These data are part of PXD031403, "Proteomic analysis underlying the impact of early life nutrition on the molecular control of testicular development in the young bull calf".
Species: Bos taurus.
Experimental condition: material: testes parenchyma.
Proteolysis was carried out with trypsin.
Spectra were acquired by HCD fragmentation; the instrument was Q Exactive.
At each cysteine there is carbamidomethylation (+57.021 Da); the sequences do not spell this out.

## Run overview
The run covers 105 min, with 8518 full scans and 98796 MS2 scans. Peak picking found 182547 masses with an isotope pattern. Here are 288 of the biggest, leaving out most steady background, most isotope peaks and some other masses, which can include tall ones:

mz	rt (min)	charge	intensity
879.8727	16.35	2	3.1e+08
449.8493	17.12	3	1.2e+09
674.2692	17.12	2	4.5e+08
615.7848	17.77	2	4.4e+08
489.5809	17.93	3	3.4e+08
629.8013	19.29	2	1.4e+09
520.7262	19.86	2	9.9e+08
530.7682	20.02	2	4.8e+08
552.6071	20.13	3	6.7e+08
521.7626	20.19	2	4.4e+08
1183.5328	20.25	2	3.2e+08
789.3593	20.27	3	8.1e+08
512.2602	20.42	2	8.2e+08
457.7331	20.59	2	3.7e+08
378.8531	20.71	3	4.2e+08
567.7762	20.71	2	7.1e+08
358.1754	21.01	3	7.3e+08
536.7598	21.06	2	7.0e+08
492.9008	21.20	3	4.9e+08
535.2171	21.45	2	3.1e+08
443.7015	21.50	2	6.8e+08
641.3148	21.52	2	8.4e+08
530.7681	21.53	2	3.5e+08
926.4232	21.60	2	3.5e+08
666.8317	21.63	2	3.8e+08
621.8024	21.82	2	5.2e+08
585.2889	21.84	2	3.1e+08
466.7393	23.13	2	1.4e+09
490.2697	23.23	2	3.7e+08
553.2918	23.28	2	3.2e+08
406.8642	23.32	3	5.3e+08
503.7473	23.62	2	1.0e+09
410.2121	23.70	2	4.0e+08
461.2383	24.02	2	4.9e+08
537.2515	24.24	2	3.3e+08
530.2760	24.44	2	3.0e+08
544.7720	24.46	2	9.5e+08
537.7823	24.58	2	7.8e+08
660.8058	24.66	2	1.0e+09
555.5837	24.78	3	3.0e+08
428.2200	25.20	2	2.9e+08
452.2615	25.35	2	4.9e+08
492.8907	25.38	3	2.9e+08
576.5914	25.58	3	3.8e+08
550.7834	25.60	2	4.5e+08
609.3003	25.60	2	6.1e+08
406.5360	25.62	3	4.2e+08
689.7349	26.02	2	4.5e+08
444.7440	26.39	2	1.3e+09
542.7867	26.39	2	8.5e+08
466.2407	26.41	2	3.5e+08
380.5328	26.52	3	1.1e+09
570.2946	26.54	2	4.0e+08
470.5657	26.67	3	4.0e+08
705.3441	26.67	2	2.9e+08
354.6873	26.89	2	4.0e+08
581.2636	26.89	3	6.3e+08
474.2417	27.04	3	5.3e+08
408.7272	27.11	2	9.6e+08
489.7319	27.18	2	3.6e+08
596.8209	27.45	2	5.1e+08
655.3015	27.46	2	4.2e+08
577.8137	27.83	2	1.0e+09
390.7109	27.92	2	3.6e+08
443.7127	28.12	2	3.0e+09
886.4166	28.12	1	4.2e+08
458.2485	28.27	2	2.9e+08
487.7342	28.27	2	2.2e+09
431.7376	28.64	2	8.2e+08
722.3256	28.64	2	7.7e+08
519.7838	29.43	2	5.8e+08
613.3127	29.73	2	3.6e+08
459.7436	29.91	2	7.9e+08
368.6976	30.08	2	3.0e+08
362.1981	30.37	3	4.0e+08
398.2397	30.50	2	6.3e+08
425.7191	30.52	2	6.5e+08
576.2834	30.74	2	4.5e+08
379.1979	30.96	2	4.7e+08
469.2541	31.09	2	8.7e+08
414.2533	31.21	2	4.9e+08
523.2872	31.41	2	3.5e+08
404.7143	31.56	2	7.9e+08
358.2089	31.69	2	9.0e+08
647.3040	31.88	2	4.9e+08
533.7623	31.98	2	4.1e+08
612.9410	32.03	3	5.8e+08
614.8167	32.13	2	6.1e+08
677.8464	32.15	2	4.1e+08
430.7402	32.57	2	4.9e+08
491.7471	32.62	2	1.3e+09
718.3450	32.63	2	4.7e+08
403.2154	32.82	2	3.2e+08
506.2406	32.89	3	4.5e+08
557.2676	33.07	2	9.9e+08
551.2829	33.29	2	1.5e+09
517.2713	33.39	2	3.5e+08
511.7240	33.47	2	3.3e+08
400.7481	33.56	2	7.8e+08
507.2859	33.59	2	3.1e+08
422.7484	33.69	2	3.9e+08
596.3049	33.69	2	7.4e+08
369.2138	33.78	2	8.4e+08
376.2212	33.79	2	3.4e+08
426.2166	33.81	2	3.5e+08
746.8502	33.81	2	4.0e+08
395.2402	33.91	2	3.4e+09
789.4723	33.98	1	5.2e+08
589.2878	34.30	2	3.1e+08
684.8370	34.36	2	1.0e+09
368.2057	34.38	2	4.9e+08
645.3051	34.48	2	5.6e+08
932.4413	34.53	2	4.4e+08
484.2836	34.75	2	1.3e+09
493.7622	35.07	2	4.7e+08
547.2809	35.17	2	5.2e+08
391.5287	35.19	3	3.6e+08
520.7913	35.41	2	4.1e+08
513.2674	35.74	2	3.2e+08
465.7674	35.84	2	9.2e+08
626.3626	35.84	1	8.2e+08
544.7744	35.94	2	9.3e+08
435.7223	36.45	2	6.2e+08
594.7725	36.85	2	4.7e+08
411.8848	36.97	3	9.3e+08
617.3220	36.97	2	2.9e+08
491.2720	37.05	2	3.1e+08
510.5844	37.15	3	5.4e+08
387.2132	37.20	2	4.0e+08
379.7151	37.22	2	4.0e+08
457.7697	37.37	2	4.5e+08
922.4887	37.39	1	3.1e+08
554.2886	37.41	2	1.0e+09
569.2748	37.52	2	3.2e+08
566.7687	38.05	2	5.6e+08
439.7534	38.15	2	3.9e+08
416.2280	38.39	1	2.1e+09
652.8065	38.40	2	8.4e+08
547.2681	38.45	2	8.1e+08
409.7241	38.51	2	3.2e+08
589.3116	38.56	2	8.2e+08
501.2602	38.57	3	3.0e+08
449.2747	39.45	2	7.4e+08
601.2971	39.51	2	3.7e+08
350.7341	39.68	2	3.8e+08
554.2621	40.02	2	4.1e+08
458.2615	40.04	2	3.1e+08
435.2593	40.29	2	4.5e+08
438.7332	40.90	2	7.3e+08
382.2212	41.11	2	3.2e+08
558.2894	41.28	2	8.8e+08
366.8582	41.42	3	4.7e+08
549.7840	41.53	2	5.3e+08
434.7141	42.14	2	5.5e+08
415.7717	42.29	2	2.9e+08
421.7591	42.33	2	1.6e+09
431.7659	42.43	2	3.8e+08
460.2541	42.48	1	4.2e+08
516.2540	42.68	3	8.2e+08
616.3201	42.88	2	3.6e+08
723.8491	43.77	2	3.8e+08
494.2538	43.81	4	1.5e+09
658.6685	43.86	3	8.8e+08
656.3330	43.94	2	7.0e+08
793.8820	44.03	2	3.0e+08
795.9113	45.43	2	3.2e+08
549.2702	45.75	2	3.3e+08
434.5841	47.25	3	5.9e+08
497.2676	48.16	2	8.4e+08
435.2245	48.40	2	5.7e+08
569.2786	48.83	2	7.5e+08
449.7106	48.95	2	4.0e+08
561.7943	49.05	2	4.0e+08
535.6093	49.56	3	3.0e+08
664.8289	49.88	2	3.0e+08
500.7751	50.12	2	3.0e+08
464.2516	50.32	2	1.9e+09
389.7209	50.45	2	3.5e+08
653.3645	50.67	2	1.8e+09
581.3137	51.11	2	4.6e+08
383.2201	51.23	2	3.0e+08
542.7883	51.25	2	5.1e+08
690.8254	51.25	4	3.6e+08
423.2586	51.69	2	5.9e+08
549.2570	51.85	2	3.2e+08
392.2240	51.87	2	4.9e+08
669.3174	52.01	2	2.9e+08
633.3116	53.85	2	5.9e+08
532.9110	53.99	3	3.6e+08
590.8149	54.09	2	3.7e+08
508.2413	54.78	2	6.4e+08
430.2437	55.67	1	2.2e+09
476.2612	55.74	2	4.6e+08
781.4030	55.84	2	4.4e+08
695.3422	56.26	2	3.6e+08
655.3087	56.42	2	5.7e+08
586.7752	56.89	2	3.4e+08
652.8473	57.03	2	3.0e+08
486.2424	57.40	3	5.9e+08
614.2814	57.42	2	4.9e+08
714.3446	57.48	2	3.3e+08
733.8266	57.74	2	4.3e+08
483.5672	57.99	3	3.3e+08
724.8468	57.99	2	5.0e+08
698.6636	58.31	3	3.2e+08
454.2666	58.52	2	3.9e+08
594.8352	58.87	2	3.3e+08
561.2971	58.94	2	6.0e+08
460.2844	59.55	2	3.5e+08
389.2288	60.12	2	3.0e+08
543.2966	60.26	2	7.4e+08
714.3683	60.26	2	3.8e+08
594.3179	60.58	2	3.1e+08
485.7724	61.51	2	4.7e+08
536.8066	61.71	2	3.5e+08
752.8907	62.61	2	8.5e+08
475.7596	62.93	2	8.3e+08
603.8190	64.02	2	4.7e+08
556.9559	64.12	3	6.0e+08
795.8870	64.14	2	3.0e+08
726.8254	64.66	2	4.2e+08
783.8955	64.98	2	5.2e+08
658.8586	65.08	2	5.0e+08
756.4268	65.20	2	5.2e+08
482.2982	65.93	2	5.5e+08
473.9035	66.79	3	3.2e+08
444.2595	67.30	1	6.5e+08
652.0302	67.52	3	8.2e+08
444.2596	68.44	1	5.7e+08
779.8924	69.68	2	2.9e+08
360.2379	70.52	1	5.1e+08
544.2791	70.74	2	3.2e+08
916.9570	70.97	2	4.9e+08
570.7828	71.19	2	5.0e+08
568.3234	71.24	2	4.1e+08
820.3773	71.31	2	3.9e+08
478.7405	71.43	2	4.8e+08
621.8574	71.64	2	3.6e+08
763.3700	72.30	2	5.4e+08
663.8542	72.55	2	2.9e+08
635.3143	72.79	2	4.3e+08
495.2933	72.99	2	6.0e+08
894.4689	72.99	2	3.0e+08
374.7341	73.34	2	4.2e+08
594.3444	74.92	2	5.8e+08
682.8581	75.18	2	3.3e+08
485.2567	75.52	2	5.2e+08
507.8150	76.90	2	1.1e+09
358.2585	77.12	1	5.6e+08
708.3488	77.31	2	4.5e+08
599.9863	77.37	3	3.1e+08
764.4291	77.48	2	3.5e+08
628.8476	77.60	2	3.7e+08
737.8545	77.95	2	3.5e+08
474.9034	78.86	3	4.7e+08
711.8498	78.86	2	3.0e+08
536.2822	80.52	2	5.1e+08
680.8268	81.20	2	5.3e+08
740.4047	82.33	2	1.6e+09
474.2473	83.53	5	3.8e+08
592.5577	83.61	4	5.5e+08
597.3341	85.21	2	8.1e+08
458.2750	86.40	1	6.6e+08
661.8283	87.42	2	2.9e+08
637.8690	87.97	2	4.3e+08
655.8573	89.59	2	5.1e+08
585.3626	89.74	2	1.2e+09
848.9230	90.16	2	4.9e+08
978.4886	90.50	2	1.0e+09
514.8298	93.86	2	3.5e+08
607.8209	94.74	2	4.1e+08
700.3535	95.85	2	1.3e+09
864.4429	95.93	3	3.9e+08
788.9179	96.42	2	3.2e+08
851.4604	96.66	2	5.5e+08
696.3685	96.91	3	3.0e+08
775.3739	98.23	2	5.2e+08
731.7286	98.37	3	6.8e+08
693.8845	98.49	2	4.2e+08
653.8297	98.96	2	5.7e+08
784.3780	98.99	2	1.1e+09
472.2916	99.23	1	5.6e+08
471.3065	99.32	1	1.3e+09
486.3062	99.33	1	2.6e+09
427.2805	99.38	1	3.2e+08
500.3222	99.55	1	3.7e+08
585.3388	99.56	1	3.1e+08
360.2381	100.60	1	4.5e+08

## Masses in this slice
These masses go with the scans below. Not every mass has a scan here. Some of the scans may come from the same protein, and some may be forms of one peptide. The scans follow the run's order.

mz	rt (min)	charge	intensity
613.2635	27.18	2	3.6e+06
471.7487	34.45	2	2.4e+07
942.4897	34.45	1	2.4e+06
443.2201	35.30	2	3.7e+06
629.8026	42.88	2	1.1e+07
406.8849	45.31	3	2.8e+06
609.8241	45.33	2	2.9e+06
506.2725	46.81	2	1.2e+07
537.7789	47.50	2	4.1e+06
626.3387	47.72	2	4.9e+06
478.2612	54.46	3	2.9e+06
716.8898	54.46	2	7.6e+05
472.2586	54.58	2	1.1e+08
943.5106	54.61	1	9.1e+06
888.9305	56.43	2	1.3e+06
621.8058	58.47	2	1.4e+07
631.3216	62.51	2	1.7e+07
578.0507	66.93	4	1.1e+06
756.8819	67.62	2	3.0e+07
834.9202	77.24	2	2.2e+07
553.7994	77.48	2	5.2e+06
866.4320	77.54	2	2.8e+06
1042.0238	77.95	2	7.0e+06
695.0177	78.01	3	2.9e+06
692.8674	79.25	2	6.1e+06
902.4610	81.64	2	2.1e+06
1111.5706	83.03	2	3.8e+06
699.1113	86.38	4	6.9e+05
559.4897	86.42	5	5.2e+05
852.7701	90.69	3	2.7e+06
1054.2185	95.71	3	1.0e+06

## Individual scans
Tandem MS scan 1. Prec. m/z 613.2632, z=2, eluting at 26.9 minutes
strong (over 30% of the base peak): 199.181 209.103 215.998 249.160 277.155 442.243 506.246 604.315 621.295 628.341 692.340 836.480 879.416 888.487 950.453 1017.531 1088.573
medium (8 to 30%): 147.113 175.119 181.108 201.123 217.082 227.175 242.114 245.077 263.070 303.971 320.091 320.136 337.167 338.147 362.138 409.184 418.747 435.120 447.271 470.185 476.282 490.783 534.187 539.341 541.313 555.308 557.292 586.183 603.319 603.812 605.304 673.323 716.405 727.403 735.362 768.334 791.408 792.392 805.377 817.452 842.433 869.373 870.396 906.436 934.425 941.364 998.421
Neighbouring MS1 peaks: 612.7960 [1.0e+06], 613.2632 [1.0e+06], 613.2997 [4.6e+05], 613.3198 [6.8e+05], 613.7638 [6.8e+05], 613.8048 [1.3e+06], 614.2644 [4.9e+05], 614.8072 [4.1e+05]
Putative peptide: GDM[+15.9949]DVSVPSM[+15.9949]R [confident]
From: AHNAK nucleoprotein (AHNAK, A0A3Q1NE82)
Peak identities: y1+ = 175.119, b3+ = 320.091, y3+ = 409.184, b4+ = 435.120, y4-CH4SO+ = 442.243, b5-CH4SO+ = 470.185, y4+ = 506.246, b5+ = 534.187, y5-CH4SO+ = 541.313, y5+ = 605.304, y6-CH4SO+ = 628.341, y6+ = 692.340, y7+ = 791.408, y8-CH4SO+ = 842.433, y8+ = 906.436
Likely also present: YLASGSGDTTVR (2+), giving b2+ = 277.155, y4+ = 476.282, y7+ = 735.362, y9+ = 879.416, y10+ = 950.453

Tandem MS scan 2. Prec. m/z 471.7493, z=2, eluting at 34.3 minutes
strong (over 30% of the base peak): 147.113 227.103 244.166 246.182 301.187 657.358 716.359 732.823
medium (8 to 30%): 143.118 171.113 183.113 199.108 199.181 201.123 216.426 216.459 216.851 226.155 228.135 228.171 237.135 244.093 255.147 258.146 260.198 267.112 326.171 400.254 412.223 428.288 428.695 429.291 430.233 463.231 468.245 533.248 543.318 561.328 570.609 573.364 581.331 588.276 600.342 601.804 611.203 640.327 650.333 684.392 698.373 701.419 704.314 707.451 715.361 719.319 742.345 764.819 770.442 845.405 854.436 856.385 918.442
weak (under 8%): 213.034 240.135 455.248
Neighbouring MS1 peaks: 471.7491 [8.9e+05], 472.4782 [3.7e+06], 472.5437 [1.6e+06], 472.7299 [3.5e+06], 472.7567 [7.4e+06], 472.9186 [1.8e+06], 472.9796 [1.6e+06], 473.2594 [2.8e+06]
Putative peptide: GDINIEGPK [confident]
From: AHNAK nucleoprotein (AHNAK, A0A3Q1NE82)
Peak identities: y1+ = 147.113, y2-H2O+ = 226.155, y2+ = 244.166, a3+ = 258.146, y3+ = 301.187, y4-H2O+ = 412.223, y4+ = 430.233, precursor-NH3++ = 463.231, y5+ = 543.318, y6-NH3+ = 640.327, y6+ = 657.358, y7+ = 770.442

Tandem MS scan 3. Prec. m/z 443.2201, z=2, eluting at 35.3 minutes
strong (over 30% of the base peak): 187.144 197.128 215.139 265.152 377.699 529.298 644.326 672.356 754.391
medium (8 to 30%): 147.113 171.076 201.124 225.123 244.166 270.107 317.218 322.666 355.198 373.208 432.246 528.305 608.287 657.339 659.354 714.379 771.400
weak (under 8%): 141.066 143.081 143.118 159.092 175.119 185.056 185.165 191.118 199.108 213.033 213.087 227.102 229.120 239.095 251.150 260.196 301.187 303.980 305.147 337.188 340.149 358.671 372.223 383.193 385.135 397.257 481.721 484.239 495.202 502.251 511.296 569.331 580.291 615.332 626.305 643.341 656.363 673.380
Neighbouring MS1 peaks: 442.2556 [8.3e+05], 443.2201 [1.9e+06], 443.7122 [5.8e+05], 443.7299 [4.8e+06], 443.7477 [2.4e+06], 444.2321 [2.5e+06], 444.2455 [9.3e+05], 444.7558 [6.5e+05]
Putative peptide: MPEMHLK [probable]
From: AHNAK nucleoprotein (AHNAK, A0A3Q1NE82)
Peak identities: y1+ = 147.113, y2+ = 260.196, y6++ = 377.699, y3+ = 397.257, y5+ = 657.339, y6+ = 754.391
Likely also present: TLGIEPEK (2+), giving b2+ = 215.139, y3+ = 373.208, y4+ = 502.251, y5+ = 615.332, y6+ = 672.356

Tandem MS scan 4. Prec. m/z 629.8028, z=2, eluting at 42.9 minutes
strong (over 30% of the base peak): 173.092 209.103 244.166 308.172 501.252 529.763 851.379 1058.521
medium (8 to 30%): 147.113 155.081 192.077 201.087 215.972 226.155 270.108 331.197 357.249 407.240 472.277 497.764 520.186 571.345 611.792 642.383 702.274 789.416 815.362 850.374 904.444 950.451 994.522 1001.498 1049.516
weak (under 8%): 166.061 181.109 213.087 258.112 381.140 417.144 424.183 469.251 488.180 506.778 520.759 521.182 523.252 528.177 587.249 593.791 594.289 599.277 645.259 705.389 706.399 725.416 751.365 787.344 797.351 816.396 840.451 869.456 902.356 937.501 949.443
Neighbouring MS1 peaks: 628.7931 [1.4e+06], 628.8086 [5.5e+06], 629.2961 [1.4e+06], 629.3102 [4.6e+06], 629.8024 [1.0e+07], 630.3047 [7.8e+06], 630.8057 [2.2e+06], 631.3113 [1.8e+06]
Putative peptide: AEGPDM[+15.9949]AVDLPK [confident]
From: AHNAK nucleoprotein (AHNAK, A0A3Q1NE82)
Peak identities: y1+ = 147.113, internal GP = 155.081, a2+ = 173.092, b2+ = 201.087, internal PD = 213.087, y2-H2O+ = 226.155, y2+ = 244.166, b3+ = 258.112, internal GPD = 270.108, y3+ = 357.249, internal GPDM[+15.9949] = 417.144, y9-CH4SO++ = 469.251, y4+ = 472.277, y10-CH4SO++ = 497.764, y9++ = 501.252, y10-H2O++ = 520.759, y10++ = 529.763, y5+ = 571.345, y11++ = 594.289, y6+ = 642.383, internal PDM[+15.9949]AVD = 645.259, y7-CH4SO+ = 725.416, y7+ = 789.416, y8-CH4SO+ = 840.451, b9+ = 902.356, y8+ = 904.444, y9-CH4SO+ = 937.501, y10-CH4SO+ = 994.522, y9+ = 1001.498, y10+ = 1058.521

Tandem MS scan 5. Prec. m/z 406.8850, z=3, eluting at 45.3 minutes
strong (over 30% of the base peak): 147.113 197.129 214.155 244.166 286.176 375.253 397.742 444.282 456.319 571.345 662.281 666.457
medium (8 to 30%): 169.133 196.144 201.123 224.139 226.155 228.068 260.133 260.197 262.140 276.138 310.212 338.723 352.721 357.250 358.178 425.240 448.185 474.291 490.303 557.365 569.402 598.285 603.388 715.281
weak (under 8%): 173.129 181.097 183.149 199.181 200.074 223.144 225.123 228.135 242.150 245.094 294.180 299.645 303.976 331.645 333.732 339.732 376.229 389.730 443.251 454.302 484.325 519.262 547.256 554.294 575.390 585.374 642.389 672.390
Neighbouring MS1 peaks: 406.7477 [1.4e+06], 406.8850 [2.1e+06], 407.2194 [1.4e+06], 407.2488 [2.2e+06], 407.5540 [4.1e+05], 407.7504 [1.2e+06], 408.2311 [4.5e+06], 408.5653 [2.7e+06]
Putative peptide: M[+15.9949]KGDVDISLPK [confident]
From: AHNAK nucleoprotein (AHNAK, A0A3Q1NE82)
Peak identities: y1+ = 147.113, y2-H2O+ = 226.155, y2+ = 244.166, b2+ = 276.138, b6++ = 331.645, y3+ = 357.250, y4+ = 444.282, b4+ = 448.185, a5+ = 519.262, b5+ = 547.256, y5+ = 557.365, b6-CH4SO+ = 598.285, b6+ = 662.281, y6+ = 672.390
Likely also present: M[+15.9949]PIPVIK (2+), giving b2+ = 245.094, y2+ = 260.197, b3+ = 358.178, y4+ = 456.319, y5+ = 569.402, y6+ = 666.457

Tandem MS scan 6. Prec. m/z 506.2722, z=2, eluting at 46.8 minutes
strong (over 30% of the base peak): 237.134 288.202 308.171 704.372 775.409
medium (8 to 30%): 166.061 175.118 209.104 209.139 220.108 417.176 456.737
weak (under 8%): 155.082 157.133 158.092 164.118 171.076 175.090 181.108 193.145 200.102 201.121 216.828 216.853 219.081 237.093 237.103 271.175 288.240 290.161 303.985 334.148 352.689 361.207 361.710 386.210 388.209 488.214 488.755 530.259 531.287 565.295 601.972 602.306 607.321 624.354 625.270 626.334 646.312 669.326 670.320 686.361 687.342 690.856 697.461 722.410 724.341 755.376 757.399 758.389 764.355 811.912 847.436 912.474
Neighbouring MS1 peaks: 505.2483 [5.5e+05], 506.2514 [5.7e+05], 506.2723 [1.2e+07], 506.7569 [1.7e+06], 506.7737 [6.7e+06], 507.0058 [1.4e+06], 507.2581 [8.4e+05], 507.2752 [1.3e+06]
Putative peptide: VHAPGFDLR [confident]
From: AHNAK nucleoprotein (AHNAK, A0A3Q1NE82)
Peak identities: internal PG = 155.082, y1-NH3+ = 158.092, y1+ = 175.118, internal HA-CO = 181.108, internal HA = 209.104, a2+ = 209.139, b2+ = 237.134, y2-NH3+ = 271.175, y2+ = 288.202, b3-H2O+ = 290.161, b3+ = 308.171, y6++ = 352.689, y7++ = 388.209, internal PGFD = 417.176, y8++ = 456.737, internal PGFDL = 530.259, y5+ = 607.321, y6-H2O+ = 686.361, y6-NH3+ = 687.342, y6+ = 704.372, b7+ = 724.341, y7-H2O+ = 757.399, y7-NH3+ = 758.389, y7+ = 775.409, y8+ = 912.474

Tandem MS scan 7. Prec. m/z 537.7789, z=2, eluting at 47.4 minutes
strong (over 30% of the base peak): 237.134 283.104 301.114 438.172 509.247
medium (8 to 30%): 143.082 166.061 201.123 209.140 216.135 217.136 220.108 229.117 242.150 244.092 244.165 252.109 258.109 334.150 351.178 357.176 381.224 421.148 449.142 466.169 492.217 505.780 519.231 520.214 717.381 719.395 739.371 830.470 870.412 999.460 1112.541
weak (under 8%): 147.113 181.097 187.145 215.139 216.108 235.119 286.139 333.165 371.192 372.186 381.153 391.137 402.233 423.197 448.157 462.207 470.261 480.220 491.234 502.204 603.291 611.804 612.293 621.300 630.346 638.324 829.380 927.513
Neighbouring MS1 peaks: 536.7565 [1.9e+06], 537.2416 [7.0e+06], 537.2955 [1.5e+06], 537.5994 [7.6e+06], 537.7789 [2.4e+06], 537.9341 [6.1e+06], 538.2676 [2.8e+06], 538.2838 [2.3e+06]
Putative peptide: M[+15.9949]PSLDISAPK [probable]
From: AHNAK nucleoprotein (AHNAK, A0A3Q1NE82)
Peak identities: y1+ = 147.113, b2-CH4SO+ = 181.097, y2+ = 244.165, y4+ = 402.233, precursor-CH4SO++ = 505.780, y6+ = 630.346, y9+ = 927.513
Likely also present: AADLQLEMTQEPHK (3+), giving b2+ = 143.082, b3+ = 258.109, b4+ = 371.192, y3+ = 381.224, y5+ = 638.324, y6+ = 739.371, y7+ = 870.412, y8+ = 999.460, y9+ = 1112.541

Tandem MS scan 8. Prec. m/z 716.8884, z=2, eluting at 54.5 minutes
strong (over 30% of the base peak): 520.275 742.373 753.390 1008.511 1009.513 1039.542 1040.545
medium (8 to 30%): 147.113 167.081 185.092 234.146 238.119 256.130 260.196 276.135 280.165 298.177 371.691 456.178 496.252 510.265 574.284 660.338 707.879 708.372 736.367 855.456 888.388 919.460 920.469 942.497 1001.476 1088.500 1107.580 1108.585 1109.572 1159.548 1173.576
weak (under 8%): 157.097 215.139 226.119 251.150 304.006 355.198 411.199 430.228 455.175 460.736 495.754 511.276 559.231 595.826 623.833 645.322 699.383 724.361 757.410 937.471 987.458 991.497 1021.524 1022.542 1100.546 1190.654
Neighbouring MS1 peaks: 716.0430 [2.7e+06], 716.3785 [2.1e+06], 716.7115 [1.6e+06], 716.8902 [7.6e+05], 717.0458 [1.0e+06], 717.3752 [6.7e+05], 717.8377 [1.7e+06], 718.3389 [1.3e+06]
Putative peptide: IEGTFKGPEVDLK [probable]
From: AHNAK nucleoprotein (AHNAK, A0A3Q1NE82)
Peak identities: y1+ = 147.113, a2+ = 215.139, y2+ = 260.196, y11++ = 595.826, y12++ = 660.338, precursor-H2O++ = 707.879, precursor-NH3++ = 708.372, y7+ = 757.410, b10-H2O+ = 1040.545, b11+ = 1173.576, y11+ = 1190.654
Likely also present: DKPQANVPSAVPSLPAGSGPEK (3+), giving y4+ = 430.228, y6+ = 574.284, y7+ = 645.322, y8+ = 742.373, b7+ = 753.390, y9+ = 855.456, b9+ = 937.471, b10+ = 1008.511, y11+ = 1039.542, b11+ = 1107.580

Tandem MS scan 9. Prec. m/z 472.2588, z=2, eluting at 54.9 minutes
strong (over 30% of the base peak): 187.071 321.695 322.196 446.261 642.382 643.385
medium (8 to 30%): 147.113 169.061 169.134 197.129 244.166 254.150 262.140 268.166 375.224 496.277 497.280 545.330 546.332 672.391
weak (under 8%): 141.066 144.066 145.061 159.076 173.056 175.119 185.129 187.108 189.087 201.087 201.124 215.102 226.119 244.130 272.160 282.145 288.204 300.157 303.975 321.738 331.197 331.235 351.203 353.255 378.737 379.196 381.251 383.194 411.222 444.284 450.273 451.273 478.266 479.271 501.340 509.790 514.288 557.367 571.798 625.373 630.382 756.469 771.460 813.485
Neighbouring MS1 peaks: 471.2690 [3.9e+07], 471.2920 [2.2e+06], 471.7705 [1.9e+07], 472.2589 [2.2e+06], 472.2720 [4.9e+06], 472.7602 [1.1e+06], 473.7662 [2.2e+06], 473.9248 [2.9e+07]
Compared with scan 5, this peptide measures about 275.13 Da lighter. Recurring here: scan 5's y1+, y2+, y4+, y5+ and y6+. Shifted by that mass: scan 5's b4+ to 173.056 (b2+ here).
Putative peptide: GDVDISLPK [probable]
From: AHNAK nucleoprotein (AHNAK, A0A3Q1NE82)
Peak identities: a2+ = 145.061, y1+ = 147.113, b2+ = 173.056, a3+ = 244.130, y2+ = 244.166, y4+ = 444.284, y5+ = 557.367, y6+ = 672.391, y7+ = 771.460
Likely also present: EGLPVALDK (2+), giving b2+ = 187.071, y2+ = 262.140, b3+ = 300.157, y3+ = 375.224, y4+ = 446.261, b5+ = 496.277, y5+ = 545.330, y6+ = 642.382

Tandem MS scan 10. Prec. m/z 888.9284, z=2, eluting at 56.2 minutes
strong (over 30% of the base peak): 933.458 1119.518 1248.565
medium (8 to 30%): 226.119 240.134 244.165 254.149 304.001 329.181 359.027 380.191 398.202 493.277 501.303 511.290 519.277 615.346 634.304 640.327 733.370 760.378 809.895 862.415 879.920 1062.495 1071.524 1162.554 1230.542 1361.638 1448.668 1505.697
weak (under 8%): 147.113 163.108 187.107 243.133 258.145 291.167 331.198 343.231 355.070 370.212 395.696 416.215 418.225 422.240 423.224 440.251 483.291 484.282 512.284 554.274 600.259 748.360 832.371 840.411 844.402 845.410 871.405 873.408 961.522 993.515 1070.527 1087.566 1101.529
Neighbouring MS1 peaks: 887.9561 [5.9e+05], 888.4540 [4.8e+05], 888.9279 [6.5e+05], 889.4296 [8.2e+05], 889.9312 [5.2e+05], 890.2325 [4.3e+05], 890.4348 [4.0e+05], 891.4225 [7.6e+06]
Putative peptide: ASLGSLEGEAEVDTSSPK [confident]
From: AHNAK nucleoprotein (AHNAK, A0A3Q1NE82)
Peak identities: y1+ = 147.113, internal SLG-H2O = 240.134, internal LE = 243.133, y2+ = 244.165, b3-H2O+ = 254.149, internal SLG = 258.145, b4+ = 329.181, y3+ = 331.198, b5-H2O+ = 398.202, b5+ = 416.215, y4+ = 418.225, b6-H2O+ = 511.290, y5+ = 519.277, y6+ = 634.304, b7-H2O+ = 640.327, y7+ = 733.370, y16++ = 809.895, b9+ = 844.402, b9+ M+1 = 845.410, y8+ = 862.415, precursor-H2O++ = 879.920, y9+ = 933.458, y10+ = 1062.495, y11+ = 1119.518, y12-H2O+ = 1230.542, y12+ = 1248.565, y13+ = 1361.638, y14+ = 1448.668, y15+ = 1505.697

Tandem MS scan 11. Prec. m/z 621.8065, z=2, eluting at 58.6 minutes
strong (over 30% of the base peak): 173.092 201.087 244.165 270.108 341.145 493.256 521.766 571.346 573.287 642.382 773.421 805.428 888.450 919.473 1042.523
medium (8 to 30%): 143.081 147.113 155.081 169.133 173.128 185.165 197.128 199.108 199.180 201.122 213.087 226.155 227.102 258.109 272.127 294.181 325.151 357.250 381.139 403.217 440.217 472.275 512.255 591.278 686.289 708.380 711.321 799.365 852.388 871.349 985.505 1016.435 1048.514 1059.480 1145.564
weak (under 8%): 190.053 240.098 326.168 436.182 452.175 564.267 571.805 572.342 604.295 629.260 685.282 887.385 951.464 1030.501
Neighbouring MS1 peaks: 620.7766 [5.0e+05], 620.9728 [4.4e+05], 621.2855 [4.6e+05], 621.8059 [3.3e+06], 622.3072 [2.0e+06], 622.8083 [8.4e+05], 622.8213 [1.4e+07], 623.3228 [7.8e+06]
Compared with scan 4, the neutral mass is about 15.99 Da lighter. Shared peaks include scan 4's b2+, b3+, y1+, y2+, y3+, y4+, y5+ and y6+. Moved by the same mass, divided by the ion's charge: scan 4's y7+ to 773.421, y8+ to 888.450, y9+ to 985.505, y9++ to 493.256, y10+ to 1042.523.
Putative peptide: AEGPDMAVDLPK [confident]
From: AHNAK nucleoprotein (AHNAK, A0A3Q1NE82)
Peak identities: y1+ = 147.113, internal GP = 155.081, a2+ = 173.092, b2+ = 201.087, internal PD = 213.087, y2-H2O+ = 226.155, b3-H2O+ = 240.098, y2+ = 244.165, b3+ = 258.109, internal GPD = 270.108, internal DLP = 326.168, y3+ = 357.250, b5-H2O+ = 452.175, y4+ = 472.275, y9++ = 493.256, y10++ = 521.766, y5+ = 571.346, internal PDMAVD = 629.260, y6+ = 642.382, y7+ = 773.421, y8+ = 888.450, y9+ = 985.505, y10+ = 1042.523

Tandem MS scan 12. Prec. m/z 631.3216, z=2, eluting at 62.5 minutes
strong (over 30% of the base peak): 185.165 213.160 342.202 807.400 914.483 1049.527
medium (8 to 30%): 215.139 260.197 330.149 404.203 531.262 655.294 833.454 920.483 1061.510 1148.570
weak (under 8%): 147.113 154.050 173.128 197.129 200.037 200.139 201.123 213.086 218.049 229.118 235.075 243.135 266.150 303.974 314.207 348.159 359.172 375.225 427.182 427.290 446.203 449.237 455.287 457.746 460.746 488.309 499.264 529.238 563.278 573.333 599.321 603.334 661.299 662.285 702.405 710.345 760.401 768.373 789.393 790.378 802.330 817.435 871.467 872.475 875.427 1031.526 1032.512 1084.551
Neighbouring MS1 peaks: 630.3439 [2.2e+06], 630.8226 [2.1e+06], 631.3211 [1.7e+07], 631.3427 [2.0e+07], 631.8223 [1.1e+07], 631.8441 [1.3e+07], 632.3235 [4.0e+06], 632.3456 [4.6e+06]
Putative peptide: ISM[+15.9949]PDVDLDLK [confident]
From: AHNAK nucleoprotein (AHNAK, A0A3Q1NE82)
Peak identities: y1+ = 147.113, a2+ = 173.128, b2+ = 201.123, y2+ = 260.197, b3-H2O+ = 330.149, b3+ = 348.159, y3+ = 375.225, internal PDVD = 427.182, y8-NH3++ = 449.237, y8++ = 457.746, y4+ = 488.309, y9-CH4SO++ = 499.264, y9++ = 531.262, precursor-CH4SO++ = 599.321, y5+ = 603.334, internal PDVDLD = 655.294, y6+ = 702.405, y7+ = 817.435, y8+ = 914.483, y9+ = 1061.510, y10-CH4SO+ = 1084.551
Likely also present: IVEIPFNSTNK (2+), giving b2+ = 213.160, b3+ = 342.202, b4+ = 455.287, y5+ = 563.278, y6+ = 710.345, y7+ = 807.400, y8+ = 920.483, y9+ = 1049.527

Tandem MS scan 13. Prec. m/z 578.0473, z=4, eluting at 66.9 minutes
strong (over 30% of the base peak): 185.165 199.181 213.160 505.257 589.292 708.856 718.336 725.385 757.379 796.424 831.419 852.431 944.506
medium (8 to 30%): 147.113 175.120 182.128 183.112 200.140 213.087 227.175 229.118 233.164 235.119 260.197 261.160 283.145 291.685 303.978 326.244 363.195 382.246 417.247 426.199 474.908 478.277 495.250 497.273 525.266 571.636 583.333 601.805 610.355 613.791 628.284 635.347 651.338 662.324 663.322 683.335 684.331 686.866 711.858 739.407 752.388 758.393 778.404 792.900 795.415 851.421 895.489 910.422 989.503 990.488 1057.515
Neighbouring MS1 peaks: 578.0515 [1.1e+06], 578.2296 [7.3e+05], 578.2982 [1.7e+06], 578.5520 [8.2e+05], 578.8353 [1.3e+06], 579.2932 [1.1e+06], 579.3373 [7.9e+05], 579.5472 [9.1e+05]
Putative peptide: GPKVDIDAPDVNVHGPDWHLK [confident]
From: AHNAK nucleoprotein (AHNAK, A0A3Q1NE82)
Peak identities: y1+ = 147.113, b4-NH3++ = 183.112, y2+ = 260.197, b7++ = 363.195, b4+ = 382.246, internal PDVN = 426.199, y8++ = 495.250, b5+ = 497.273, y13+++ = 505.257, internal PDVNV = 525.266, y4+ = 583.333, y10++ = 601.805, b6+ = 610.355, y11++ = 651.338, internal PDVNVH = 662.324, y12++ = 708.856, b7+ = 725.385, y13++ = 757.379, b8-H2O+ = 778.404, y14++ = 792.900, y6+ = 795.415, b8+ = 796.424, y7+ = 852.431, y8+ = 989.503, b10-H2O+ = 990.488

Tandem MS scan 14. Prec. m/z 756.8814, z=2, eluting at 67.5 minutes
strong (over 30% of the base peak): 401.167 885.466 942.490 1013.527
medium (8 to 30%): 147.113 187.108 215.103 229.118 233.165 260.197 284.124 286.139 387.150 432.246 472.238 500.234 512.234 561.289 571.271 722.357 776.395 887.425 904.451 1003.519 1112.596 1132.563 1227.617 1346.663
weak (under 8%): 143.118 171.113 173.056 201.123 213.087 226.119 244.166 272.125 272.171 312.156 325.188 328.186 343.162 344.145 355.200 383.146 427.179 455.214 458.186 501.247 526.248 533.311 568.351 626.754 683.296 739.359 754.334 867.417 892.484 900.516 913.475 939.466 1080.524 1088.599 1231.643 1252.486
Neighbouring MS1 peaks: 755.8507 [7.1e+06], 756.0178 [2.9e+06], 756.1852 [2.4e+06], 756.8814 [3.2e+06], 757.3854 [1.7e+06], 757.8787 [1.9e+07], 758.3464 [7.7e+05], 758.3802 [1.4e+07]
Putative peptide: GDLDVAGPNLEGDLK [confident]
From: AHNAK nucleoprotein (AHNAK, A0A3Q1NE82)
Peak identities: internal VA-CO = 143.118, y1+ = 147.113, internal VA = 171.113, b2+ = 173.056, internal DV-CO = 187.108, internal DL-CO = 201.123, internal DV = 215.103, internal AGP = 226.119, internal DL = 229.118, y2+ = 260.197, b3+ = 286.139, internal PNL = 325.188, internal LDV = 328.186, internal DVAG = 343.162, internal DLD = 344.145, b4+ = 401.167, y4+ = 432.246, a5+ = 472.238, b5+ = 500.234, y5+ = 561.289, b6+ = 571.271, y8+ = 885.466, y9+ = 942.490, y10+ = 1013.527, y11+ = 1112.596, y12+ = 1227.617

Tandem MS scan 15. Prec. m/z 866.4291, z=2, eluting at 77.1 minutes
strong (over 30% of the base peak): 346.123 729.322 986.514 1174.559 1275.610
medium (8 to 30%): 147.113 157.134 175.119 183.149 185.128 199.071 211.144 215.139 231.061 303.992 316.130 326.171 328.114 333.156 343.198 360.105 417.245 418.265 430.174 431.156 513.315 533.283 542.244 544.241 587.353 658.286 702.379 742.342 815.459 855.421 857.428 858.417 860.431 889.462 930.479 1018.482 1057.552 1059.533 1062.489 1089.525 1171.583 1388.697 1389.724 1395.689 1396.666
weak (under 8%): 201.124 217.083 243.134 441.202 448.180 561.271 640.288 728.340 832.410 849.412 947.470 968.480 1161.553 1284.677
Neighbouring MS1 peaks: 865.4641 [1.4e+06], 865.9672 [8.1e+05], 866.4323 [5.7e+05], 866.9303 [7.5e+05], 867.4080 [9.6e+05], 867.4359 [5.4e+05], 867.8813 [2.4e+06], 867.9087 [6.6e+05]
Putative peptide: QGFDLNAPGGEIDASLK [confident]
From: AHNAK nucleoprotein (AHNAK, A0A3Q1NE82)
Peak identities: y1+ = 147.113, b3-NH3+ = 316.130, b3+ = 333.156, y4+ = 418.265, b4-H2O+ = 430.174, b4-NH3+ = 431.156, b4+ = 448.180, b5-NH3+ = 544.241, b5+ = 561.271, b6-NH3+ = 658.286, b7-H2O+ = 728.340, b7-NH3+ = 729.322, precursor-H2O++ = 857.428, y9+ = 889.462, y10+ = 986.514, y11+ = 1057.552, y12+ = 1171.583, y13+ = 1284.677
Likely also present: ESEITDEDIDGILER (2+), giving y1+ = 175.119, b2+ = 217.083, b3+ = 346.123, y3+ = 417.245, y5+ = 587.353, y6+ = 702.379, y7+ = 815.459, y9+ = 1059.533, y10+ = 1174.559, y11+ = 1275.610, y12+ = 1388.697

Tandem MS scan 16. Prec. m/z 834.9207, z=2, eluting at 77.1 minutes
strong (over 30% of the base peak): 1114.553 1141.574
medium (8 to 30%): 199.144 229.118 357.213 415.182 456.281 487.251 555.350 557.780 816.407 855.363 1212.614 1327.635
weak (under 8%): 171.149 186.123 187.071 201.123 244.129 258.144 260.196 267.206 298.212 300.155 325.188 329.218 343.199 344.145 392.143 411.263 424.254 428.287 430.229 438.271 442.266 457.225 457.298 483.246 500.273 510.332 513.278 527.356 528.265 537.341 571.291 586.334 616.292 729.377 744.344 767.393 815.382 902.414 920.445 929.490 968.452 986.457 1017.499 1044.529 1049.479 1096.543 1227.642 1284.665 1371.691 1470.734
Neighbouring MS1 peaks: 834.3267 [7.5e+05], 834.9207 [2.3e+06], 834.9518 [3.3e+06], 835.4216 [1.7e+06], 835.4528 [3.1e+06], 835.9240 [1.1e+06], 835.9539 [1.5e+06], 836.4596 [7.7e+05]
Putative peptide: LDIDAPDISIEGPEGK [confident]
From: AHNAK nucleoprotein (AHNAK, A0A3Q1NE82)
Peak identities: y2-H2O+ = 186.123, a2+ = 201.123, b2+ = 229.118, internal IDA = 300.155, internal DID = 344.145, internal DIDA = 415.182, y4+ = 430.229, b4+ = 457.225, y5+ = 487.251, a5+ = 500.273, b5+ = 528.265, y11++ = 571.291, y6+ = 616.292, y7+ = 729.377, y8+ = 816.407, y9+ = 929.490, y10+ = 1044.529, y11+ = 1141.574, y12+ = 1212.614, y13+ = 1327.635
Likely also present: VVVSGLPPSGSWQDLK (2+), giving b2+ = 199.144, y2+ = 260.196, b3+ = 298.212, b5+ = 442.266, b6+ = 555.350, y8+ = 920.445, y9+ = 1017.499, y10+ = 1114.553, y11+ = 1227.642, y12+ = 1284.665, y13+ = 1371.691

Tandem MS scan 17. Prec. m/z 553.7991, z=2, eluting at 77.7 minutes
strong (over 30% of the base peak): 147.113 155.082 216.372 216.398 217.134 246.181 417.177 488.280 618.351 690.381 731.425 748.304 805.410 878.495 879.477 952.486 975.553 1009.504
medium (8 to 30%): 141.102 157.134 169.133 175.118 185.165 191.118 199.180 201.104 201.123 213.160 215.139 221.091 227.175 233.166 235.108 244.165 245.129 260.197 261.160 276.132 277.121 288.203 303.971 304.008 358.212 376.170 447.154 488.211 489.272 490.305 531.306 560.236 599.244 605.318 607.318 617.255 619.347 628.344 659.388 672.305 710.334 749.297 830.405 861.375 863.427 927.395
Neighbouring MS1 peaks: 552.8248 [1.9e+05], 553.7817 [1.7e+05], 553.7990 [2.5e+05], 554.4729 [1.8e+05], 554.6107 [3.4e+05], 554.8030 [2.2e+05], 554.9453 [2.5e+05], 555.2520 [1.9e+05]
Putative peptide: MPFLSISSPK [confident]
From: AHNAK nucleoprotein (AHNAK, A0A3Q1NE82)
Peak identities: y1+ = 147.113, a2+ = 201.104, y2+ = 244.165, internal PFL = 358.212, b3+ = 376.170, y9++ = 488.280, y5+ = 531.306, y6+ = 618.351, y7+ = 731.425, b8+ = 863.427, y8+ = 878.495, y9+ = 975.553

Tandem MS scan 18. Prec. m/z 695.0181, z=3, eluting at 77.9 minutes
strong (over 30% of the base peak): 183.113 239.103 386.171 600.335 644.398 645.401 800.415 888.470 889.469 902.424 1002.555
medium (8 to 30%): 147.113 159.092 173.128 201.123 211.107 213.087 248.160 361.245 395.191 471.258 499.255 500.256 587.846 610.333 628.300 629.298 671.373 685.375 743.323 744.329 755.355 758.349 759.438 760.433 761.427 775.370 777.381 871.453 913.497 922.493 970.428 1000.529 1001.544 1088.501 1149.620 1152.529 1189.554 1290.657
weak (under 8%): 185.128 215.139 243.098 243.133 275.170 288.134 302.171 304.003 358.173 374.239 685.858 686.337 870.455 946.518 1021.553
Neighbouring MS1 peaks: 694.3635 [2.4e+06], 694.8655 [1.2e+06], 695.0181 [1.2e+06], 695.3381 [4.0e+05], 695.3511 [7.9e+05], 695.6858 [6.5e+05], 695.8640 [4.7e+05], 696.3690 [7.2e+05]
Putative peptide: CPSVSVGAPDLSLEAPEGGIK [probable]
From: AHNAK nucleoprotein (AHNAK, A0A3Q1NE82)
Peak identities: y1+ = 147.113, y4+ = 374.239, y6+ = 600.335, y7+ = 671.373, b8+ = 758.349, y8+ = 800.415, y9+ = 913.497, b10+ = 970.428, y10+ = 1000.529, b12-H2O+ = 1152.529
Likely also present: SLTWFYTTDQK (2+), giving b2+ = 201.123, y2+ = 275.170, b3+ = 302.171, y6+ = 755.355, y7+ = 902.424, y8+ = 1088.501, y9+ = 1189.554

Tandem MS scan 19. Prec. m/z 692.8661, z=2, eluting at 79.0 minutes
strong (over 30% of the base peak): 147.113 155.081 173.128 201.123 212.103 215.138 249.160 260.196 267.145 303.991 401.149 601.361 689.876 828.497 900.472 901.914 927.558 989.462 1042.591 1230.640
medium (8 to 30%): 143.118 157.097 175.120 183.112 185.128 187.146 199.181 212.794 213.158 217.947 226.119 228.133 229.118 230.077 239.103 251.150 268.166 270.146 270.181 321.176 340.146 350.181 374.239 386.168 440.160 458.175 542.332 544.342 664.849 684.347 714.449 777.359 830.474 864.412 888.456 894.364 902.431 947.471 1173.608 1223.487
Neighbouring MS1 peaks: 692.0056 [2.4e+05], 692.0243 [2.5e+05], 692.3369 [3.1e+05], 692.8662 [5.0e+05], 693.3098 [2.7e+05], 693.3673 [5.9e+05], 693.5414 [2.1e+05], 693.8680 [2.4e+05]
Putative peptide: GPGMDVNLGGLNLK [confident]
From: AHNAK nucleoprotein (AHNAK, A0A3Q1NE82)
Peak identities: y1+ = 147.113, b2+ = 155.081, b3+ = 212.103, internal LGG = 228.133, y2+ = 260.196, y3+ = 374.239, internal PGMD = 401.149, b5-H2O+ = 440.160, b5+ = 458.175, y5+ = 544.342, y6+ = 601.361, precursor-NH3++ = 684.347, y7+ = 714.449, y8+ = 828.497, y9+ = 927.558, y10+ = 1042.591, y11+ = 1173.608, y12+ = 1230.640

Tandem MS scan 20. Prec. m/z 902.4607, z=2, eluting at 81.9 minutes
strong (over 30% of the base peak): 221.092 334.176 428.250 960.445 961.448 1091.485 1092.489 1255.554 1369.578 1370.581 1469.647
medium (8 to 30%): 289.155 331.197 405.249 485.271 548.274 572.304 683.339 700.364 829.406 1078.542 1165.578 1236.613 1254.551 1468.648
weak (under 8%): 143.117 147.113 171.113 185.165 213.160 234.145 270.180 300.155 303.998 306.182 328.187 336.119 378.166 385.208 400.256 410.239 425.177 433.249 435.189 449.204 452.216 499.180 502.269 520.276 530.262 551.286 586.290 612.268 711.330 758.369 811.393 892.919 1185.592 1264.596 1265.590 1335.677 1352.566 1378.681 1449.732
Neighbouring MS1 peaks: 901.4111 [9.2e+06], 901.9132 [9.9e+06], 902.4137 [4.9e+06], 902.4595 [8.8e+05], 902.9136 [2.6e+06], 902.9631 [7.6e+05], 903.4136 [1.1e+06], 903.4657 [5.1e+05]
Putative peptide: GPSLNVASPESDFGVSLK [probable]
From: AHNAK nucleoprotein (AHNAK, A0A3Q1NE82)
Peak identities: y1+ = 147.113, b5-NH3+ = 452.216, b6-NH3+ = 551.286, y10+ = 1078.542, y11+ = 1165.578, y12+ = 1236.613, y13+ = 1335.677, y14+ = 1449.732

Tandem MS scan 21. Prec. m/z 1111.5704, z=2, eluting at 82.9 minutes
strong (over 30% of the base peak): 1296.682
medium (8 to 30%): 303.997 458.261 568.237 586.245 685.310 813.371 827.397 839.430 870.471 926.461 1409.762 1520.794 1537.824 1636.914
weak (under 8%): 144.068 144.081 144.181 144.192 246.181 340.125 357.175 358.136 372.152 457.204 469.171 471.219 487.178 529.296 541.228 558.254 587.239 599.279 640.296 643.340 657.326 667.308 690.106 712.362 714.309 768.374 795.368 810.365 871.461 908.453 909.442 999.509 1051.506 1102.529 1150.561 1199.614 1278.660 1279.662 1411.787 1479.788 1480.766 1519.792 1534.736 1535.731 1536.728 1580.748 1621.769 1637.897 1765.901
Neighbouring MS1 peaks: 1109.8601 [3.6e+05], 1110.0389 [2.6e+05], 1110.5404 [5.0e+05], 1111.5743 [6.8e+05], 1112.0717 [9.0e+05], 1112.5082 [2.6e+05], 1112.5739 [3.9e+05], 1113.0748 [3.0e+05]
Putative peptide: VDGGGAEVQLPSLEGGLNAPDVK [confident]
From: AHNAK nucleoprotein (AHNAK, A0A3Q1NE82)
Peak identities: y2+ = 246.181, internal EVQ = 357.175, b6+ = 457.204, y4+ = 458.261, y5+ = 529.296, a7+ = 558.254, b7-H2O+ = 568.237, b7+ = 586.245, y6+ = 643.340, b8-H2O+ = 667.308, b8+ = 685.310, b9-H2O+ = 795.368, b9+ = 813.371, y9+ = 870.471, b10-H2O+ = 908.453, b10-NH3+ = 909.442, b10+ = 926.461, y10+ = 999.509, y12+ = 1199.614, y13-H2O+ = 1278.660, y13-NH3+ = 1279.662, y13+ = 1296.682, y14+ = 1409.762, y15-H2O+ = 1519.792, y15-NH3+ = 1520.794, y15+ = 1537.824, y16+ = 1636.914, y17+ = 1765.901

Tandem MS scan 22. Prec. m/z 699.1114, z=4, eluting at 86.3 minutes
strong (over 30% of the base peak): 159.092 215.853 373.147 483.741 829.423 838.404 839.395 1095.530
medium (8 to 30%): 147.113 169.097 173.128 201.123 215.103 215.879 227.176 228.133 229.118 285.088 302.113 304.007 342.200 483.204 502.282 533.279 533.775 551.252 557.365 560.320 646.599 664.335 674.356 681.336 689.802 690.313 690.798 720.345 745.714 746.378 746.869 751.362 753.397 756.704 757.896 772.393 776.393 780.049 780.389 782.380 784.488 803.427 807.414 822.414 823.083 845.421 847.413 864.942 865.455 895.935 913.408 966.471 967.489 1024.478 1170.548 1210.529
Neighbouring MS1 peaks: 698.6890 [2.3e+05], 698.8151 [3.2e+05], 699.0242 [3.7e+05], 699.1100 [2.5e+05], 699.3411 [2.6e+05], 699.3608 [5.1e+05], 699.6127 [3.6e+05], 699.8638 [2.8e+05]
Putative peptide: VDIKAPEIHLDAPDVDVHGPDWNLK [confident]
From: AHNAK nucleoprotein (AHNAK, A0A3Q1NE82)
Peak identities: y1+ = 147.113, imm(W) = 159.092, b2+ = 215.103, y8++ = 483.741, b9++ = 502.282, y9++ = 533.279, y4+ = 560.320, y13++ = 746.378, b14++ = 757.896, y6+ = 772.393, y21+++ = 780.049, y21+++ M+1 = 780.389, b15++ = 807.414, y7+ = 829.423, y15++ = 839.395, b23+++ = 845.421, b16++ = 864.942, y16++ = 895.935, y8+ = 966.471
Likely also present: WDAWSSLGDMTK (2+), giving b2+ = 302.113, b3+ = 373.147, y5+ = 551.252, y6+ = 664.335, y7+ = 751.362, y9+ = 1024.478

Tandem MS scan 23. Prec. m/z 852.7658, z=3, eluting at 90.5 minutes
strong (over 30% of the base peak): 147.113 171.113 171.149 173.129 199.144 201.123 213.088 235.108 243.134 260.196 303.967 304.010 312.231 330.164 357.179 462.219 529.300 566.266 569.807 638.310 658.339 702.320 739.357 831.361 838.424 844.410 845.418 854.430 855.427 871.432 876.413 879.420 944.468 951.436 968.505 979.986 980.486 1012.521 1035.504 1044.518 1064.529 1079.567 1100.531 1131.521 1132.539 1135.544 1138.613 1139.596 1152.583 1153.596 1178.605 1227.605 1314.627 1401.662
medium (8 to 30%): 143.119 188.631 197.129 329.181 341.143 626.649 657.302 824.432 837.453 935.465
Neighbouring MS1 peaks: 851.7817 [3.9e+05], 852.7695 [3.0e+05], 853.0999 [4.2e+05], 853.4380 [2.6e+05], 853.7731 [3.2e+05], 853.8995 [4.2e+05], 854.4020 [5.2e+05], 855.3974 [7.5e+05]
Putative peptide: IGGEIQAPDLDISSPGINVEGPDIK, carrying a sodium ion in place of a proton (+21.982 Da) at an undetermined site [possible]
From: AHNAK nucleoprotein (AHNAK, A0A3Q1NE82), if the peptide is right
Peak identities: a2+ = 143.119, y1+ = 147.113, b2+ = 171.113, y2+ = 260.196, a4+ = 329.181, b4+ = 357.179, y5+ = 529.300, y11++ = 569.807, y6+ = 658.339, y16++ = 838.424, y8-NH3+ = 854.430, y18-H2O++ = 935.465, y18++ = 944.468, y19++ = 979.986, y19++ M+1 = 980.486, y20-NH3++ = 1035.504, b11+ = 1131.521, y11+ = 1138.613, b12-NH3+ = 1227.605, b13-NH3+ = 1314.627, b14-NH3+ = 1401.662

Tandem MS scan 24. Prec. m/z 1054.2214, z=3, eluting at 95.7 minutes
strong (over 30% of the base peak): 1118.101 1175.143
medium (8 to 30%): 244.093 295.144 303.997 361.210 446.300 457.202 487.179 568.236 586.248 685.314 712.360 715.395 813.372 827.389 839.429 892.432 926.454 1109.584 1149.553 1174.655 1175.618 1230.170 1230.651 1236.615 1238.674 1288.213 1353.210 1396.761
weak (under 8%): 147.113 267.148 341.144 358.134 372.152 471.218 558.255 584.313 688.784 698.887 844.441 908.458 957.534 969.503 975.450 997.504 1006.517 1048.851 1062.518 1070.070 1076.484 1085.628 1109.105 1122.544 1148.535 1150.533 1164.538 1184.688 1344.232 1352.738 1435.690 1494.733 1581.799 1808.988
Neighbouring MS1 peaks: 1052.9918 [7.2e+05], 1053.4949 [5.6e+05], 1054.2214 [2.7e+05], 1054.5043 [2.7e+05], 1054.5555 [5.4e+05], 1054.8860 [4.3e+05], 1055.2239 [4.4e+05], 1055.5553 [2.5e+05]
Relative to scan 21, the neutral mass is about 938.52 Da heavier. The peaks in common include that scan's b6+, b7+, b8+, b9+ and b10+. Shifted by that mass: scan 21's y2+ to 1184.688 (y11+ here), y4+ to 1396.761 (y13+ here), y9+ to 1808.988 (y18+ here).
Putative peptide: VDGGGAEVQLPSLEGGLNAPDVKLEGPDVSLK [probable]
From: AHNAK nucleoprotein (AHNAK, A0A3Q1NE82)
Peak identities: y1+ = 147.113, internal EGG = 244.093, y4+ = 446.300, b6+ = 457.202, a7+ = 558.255, b7-H2O+ = 568.236, b7+ = 586.248, b8+ = 685.314, y13++ = 698.887, y7+ = 715.395, b9+ = 813.372, y8+ = 844.441, b10-H2O+ = 908.458, b10+ = 926.454, y9+ = 957.534, y19++ = 969.503, y10+ = 1085.628, y22-H2O++ = 1109.105, y22-NH3++ = 1109.584, y22++ = 1118.101, y23++ = 1174.655, y11+ = 1184.688, y24-NH3++ = 1230.170, y24++ = 1238.674, y25++ = 1288.213, y26-NH3++ = 1344.232, y26++ = 1352.738, y13+ = 1396.761, y18+ = 1808.988

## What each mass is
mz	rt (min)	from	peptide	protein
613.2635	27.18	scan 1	GDM[+15.9949]DVSVPSM[+15.9949]R	AHNAK
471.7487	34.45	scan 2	GDINIEGPK	AHNAK
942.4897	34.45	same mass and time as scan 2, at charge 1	GDINIEGPK	AHNAK
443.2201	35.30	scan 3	MPEMHLK	AHNAK
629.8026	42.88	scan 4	AEGPDM[+15.9949]AVDLPK	AHNAK
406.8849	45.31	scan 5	M[+15.9949]KGDVDISLPK	AHNAK
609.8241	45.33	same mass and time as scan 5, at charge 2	M[+15.9949]KGDVDISLPK	AHNAK
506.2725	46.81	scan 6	VHAPGFDLR	AHNAK
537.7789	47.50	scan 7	M[+15.9949]PSLDISAPK	AHNAK
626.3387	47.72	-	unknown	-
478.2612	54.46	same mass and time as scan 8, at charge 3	IEGTFKGPEVDLK	AHNAK
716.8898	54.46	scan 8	IEGTFKGPEVDLK	AHNAK
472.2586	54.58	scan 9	GDVDISLPK	AHNAK
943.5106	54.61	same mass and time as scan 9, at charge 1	GDVDISLPK	AHNAK
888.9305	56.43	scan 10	ASLGSLEGEAEVDTSSPK	AHNAK
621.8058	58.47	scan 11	AEGPDMAVDLPK	AHNAK
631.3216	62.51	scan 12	ISM[+15.9949]PDVDLDLK	AHNAK
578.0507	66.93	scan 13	GPKVDIDAPDVNVHGPDWHLK	AHNAK
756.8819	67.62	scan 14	GDLDVAGPNLEGDLK	AHNAK
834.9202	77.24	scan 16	LDIDAPDISIEGPEGK	AHNAK
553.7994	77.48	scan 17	MPFLSISSPK	AHNAK
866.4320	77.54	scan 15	QGFDLNAPGGEIDASLK	AHNAK
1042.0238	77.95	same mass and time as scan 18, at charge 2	CPSVSVGAPDLSLEAPEGGIK	AHNAK
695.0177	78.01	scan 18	CPSVSVGAPDLSLEAPEGGIK	AHNAK
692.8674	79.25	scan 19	GPGMDVNLGGLNLK	AHNAK
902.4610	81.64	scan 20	GPSLNVASPESDFGVSLK	AHNAK
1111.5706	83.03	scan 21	VDGGGAEVQLPSLEGGLNAPDVK	AHNAK
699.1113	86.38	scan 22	VDIKAPEIHLDAPDVDVHGPDWNLK	AHNAK
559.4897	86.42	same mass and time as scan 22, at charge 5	VDIKAPEIHLDAPDVDVHGPDWNLK	AHNAK
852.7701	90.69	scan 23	IGGEIQAPDLDISSPGINVEGPDIK, carrying a sodium ion in place of a proton (+21.982 Da) at an undetermined site (only a guess)	AHNAK, if the peptide is right
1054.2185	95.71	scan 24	VDGGGAEVQLPSLEGGLNAPDVKLEGPDVSLK	AHNAK

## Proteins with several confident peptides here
- Scans 1, 2, 3, 4, 5, 6, 7, 8, 9, 10, 11, 12, 13, 14, 15, 16, 17, 18, 19, 20, 21, 22 and 24: 22 peptides of AHNAK nucleoprotein (AHNAK, A0A3Q1NE82). These scans cover residues 3201-3210, 3227-3241, 3245-3269, 3285-3305, 3355-3363, 3605-3611, 3781-3801, 4141-4151, 4168-4183, 4591-4601, 4616-4628, 4648-4657, 4784-4800, 4992-5023, 5055-5074, 5124-5144, 5177-5190, 5295-5312 and 5498-5515 of its 5640 residues. Scan 23 may belong here too.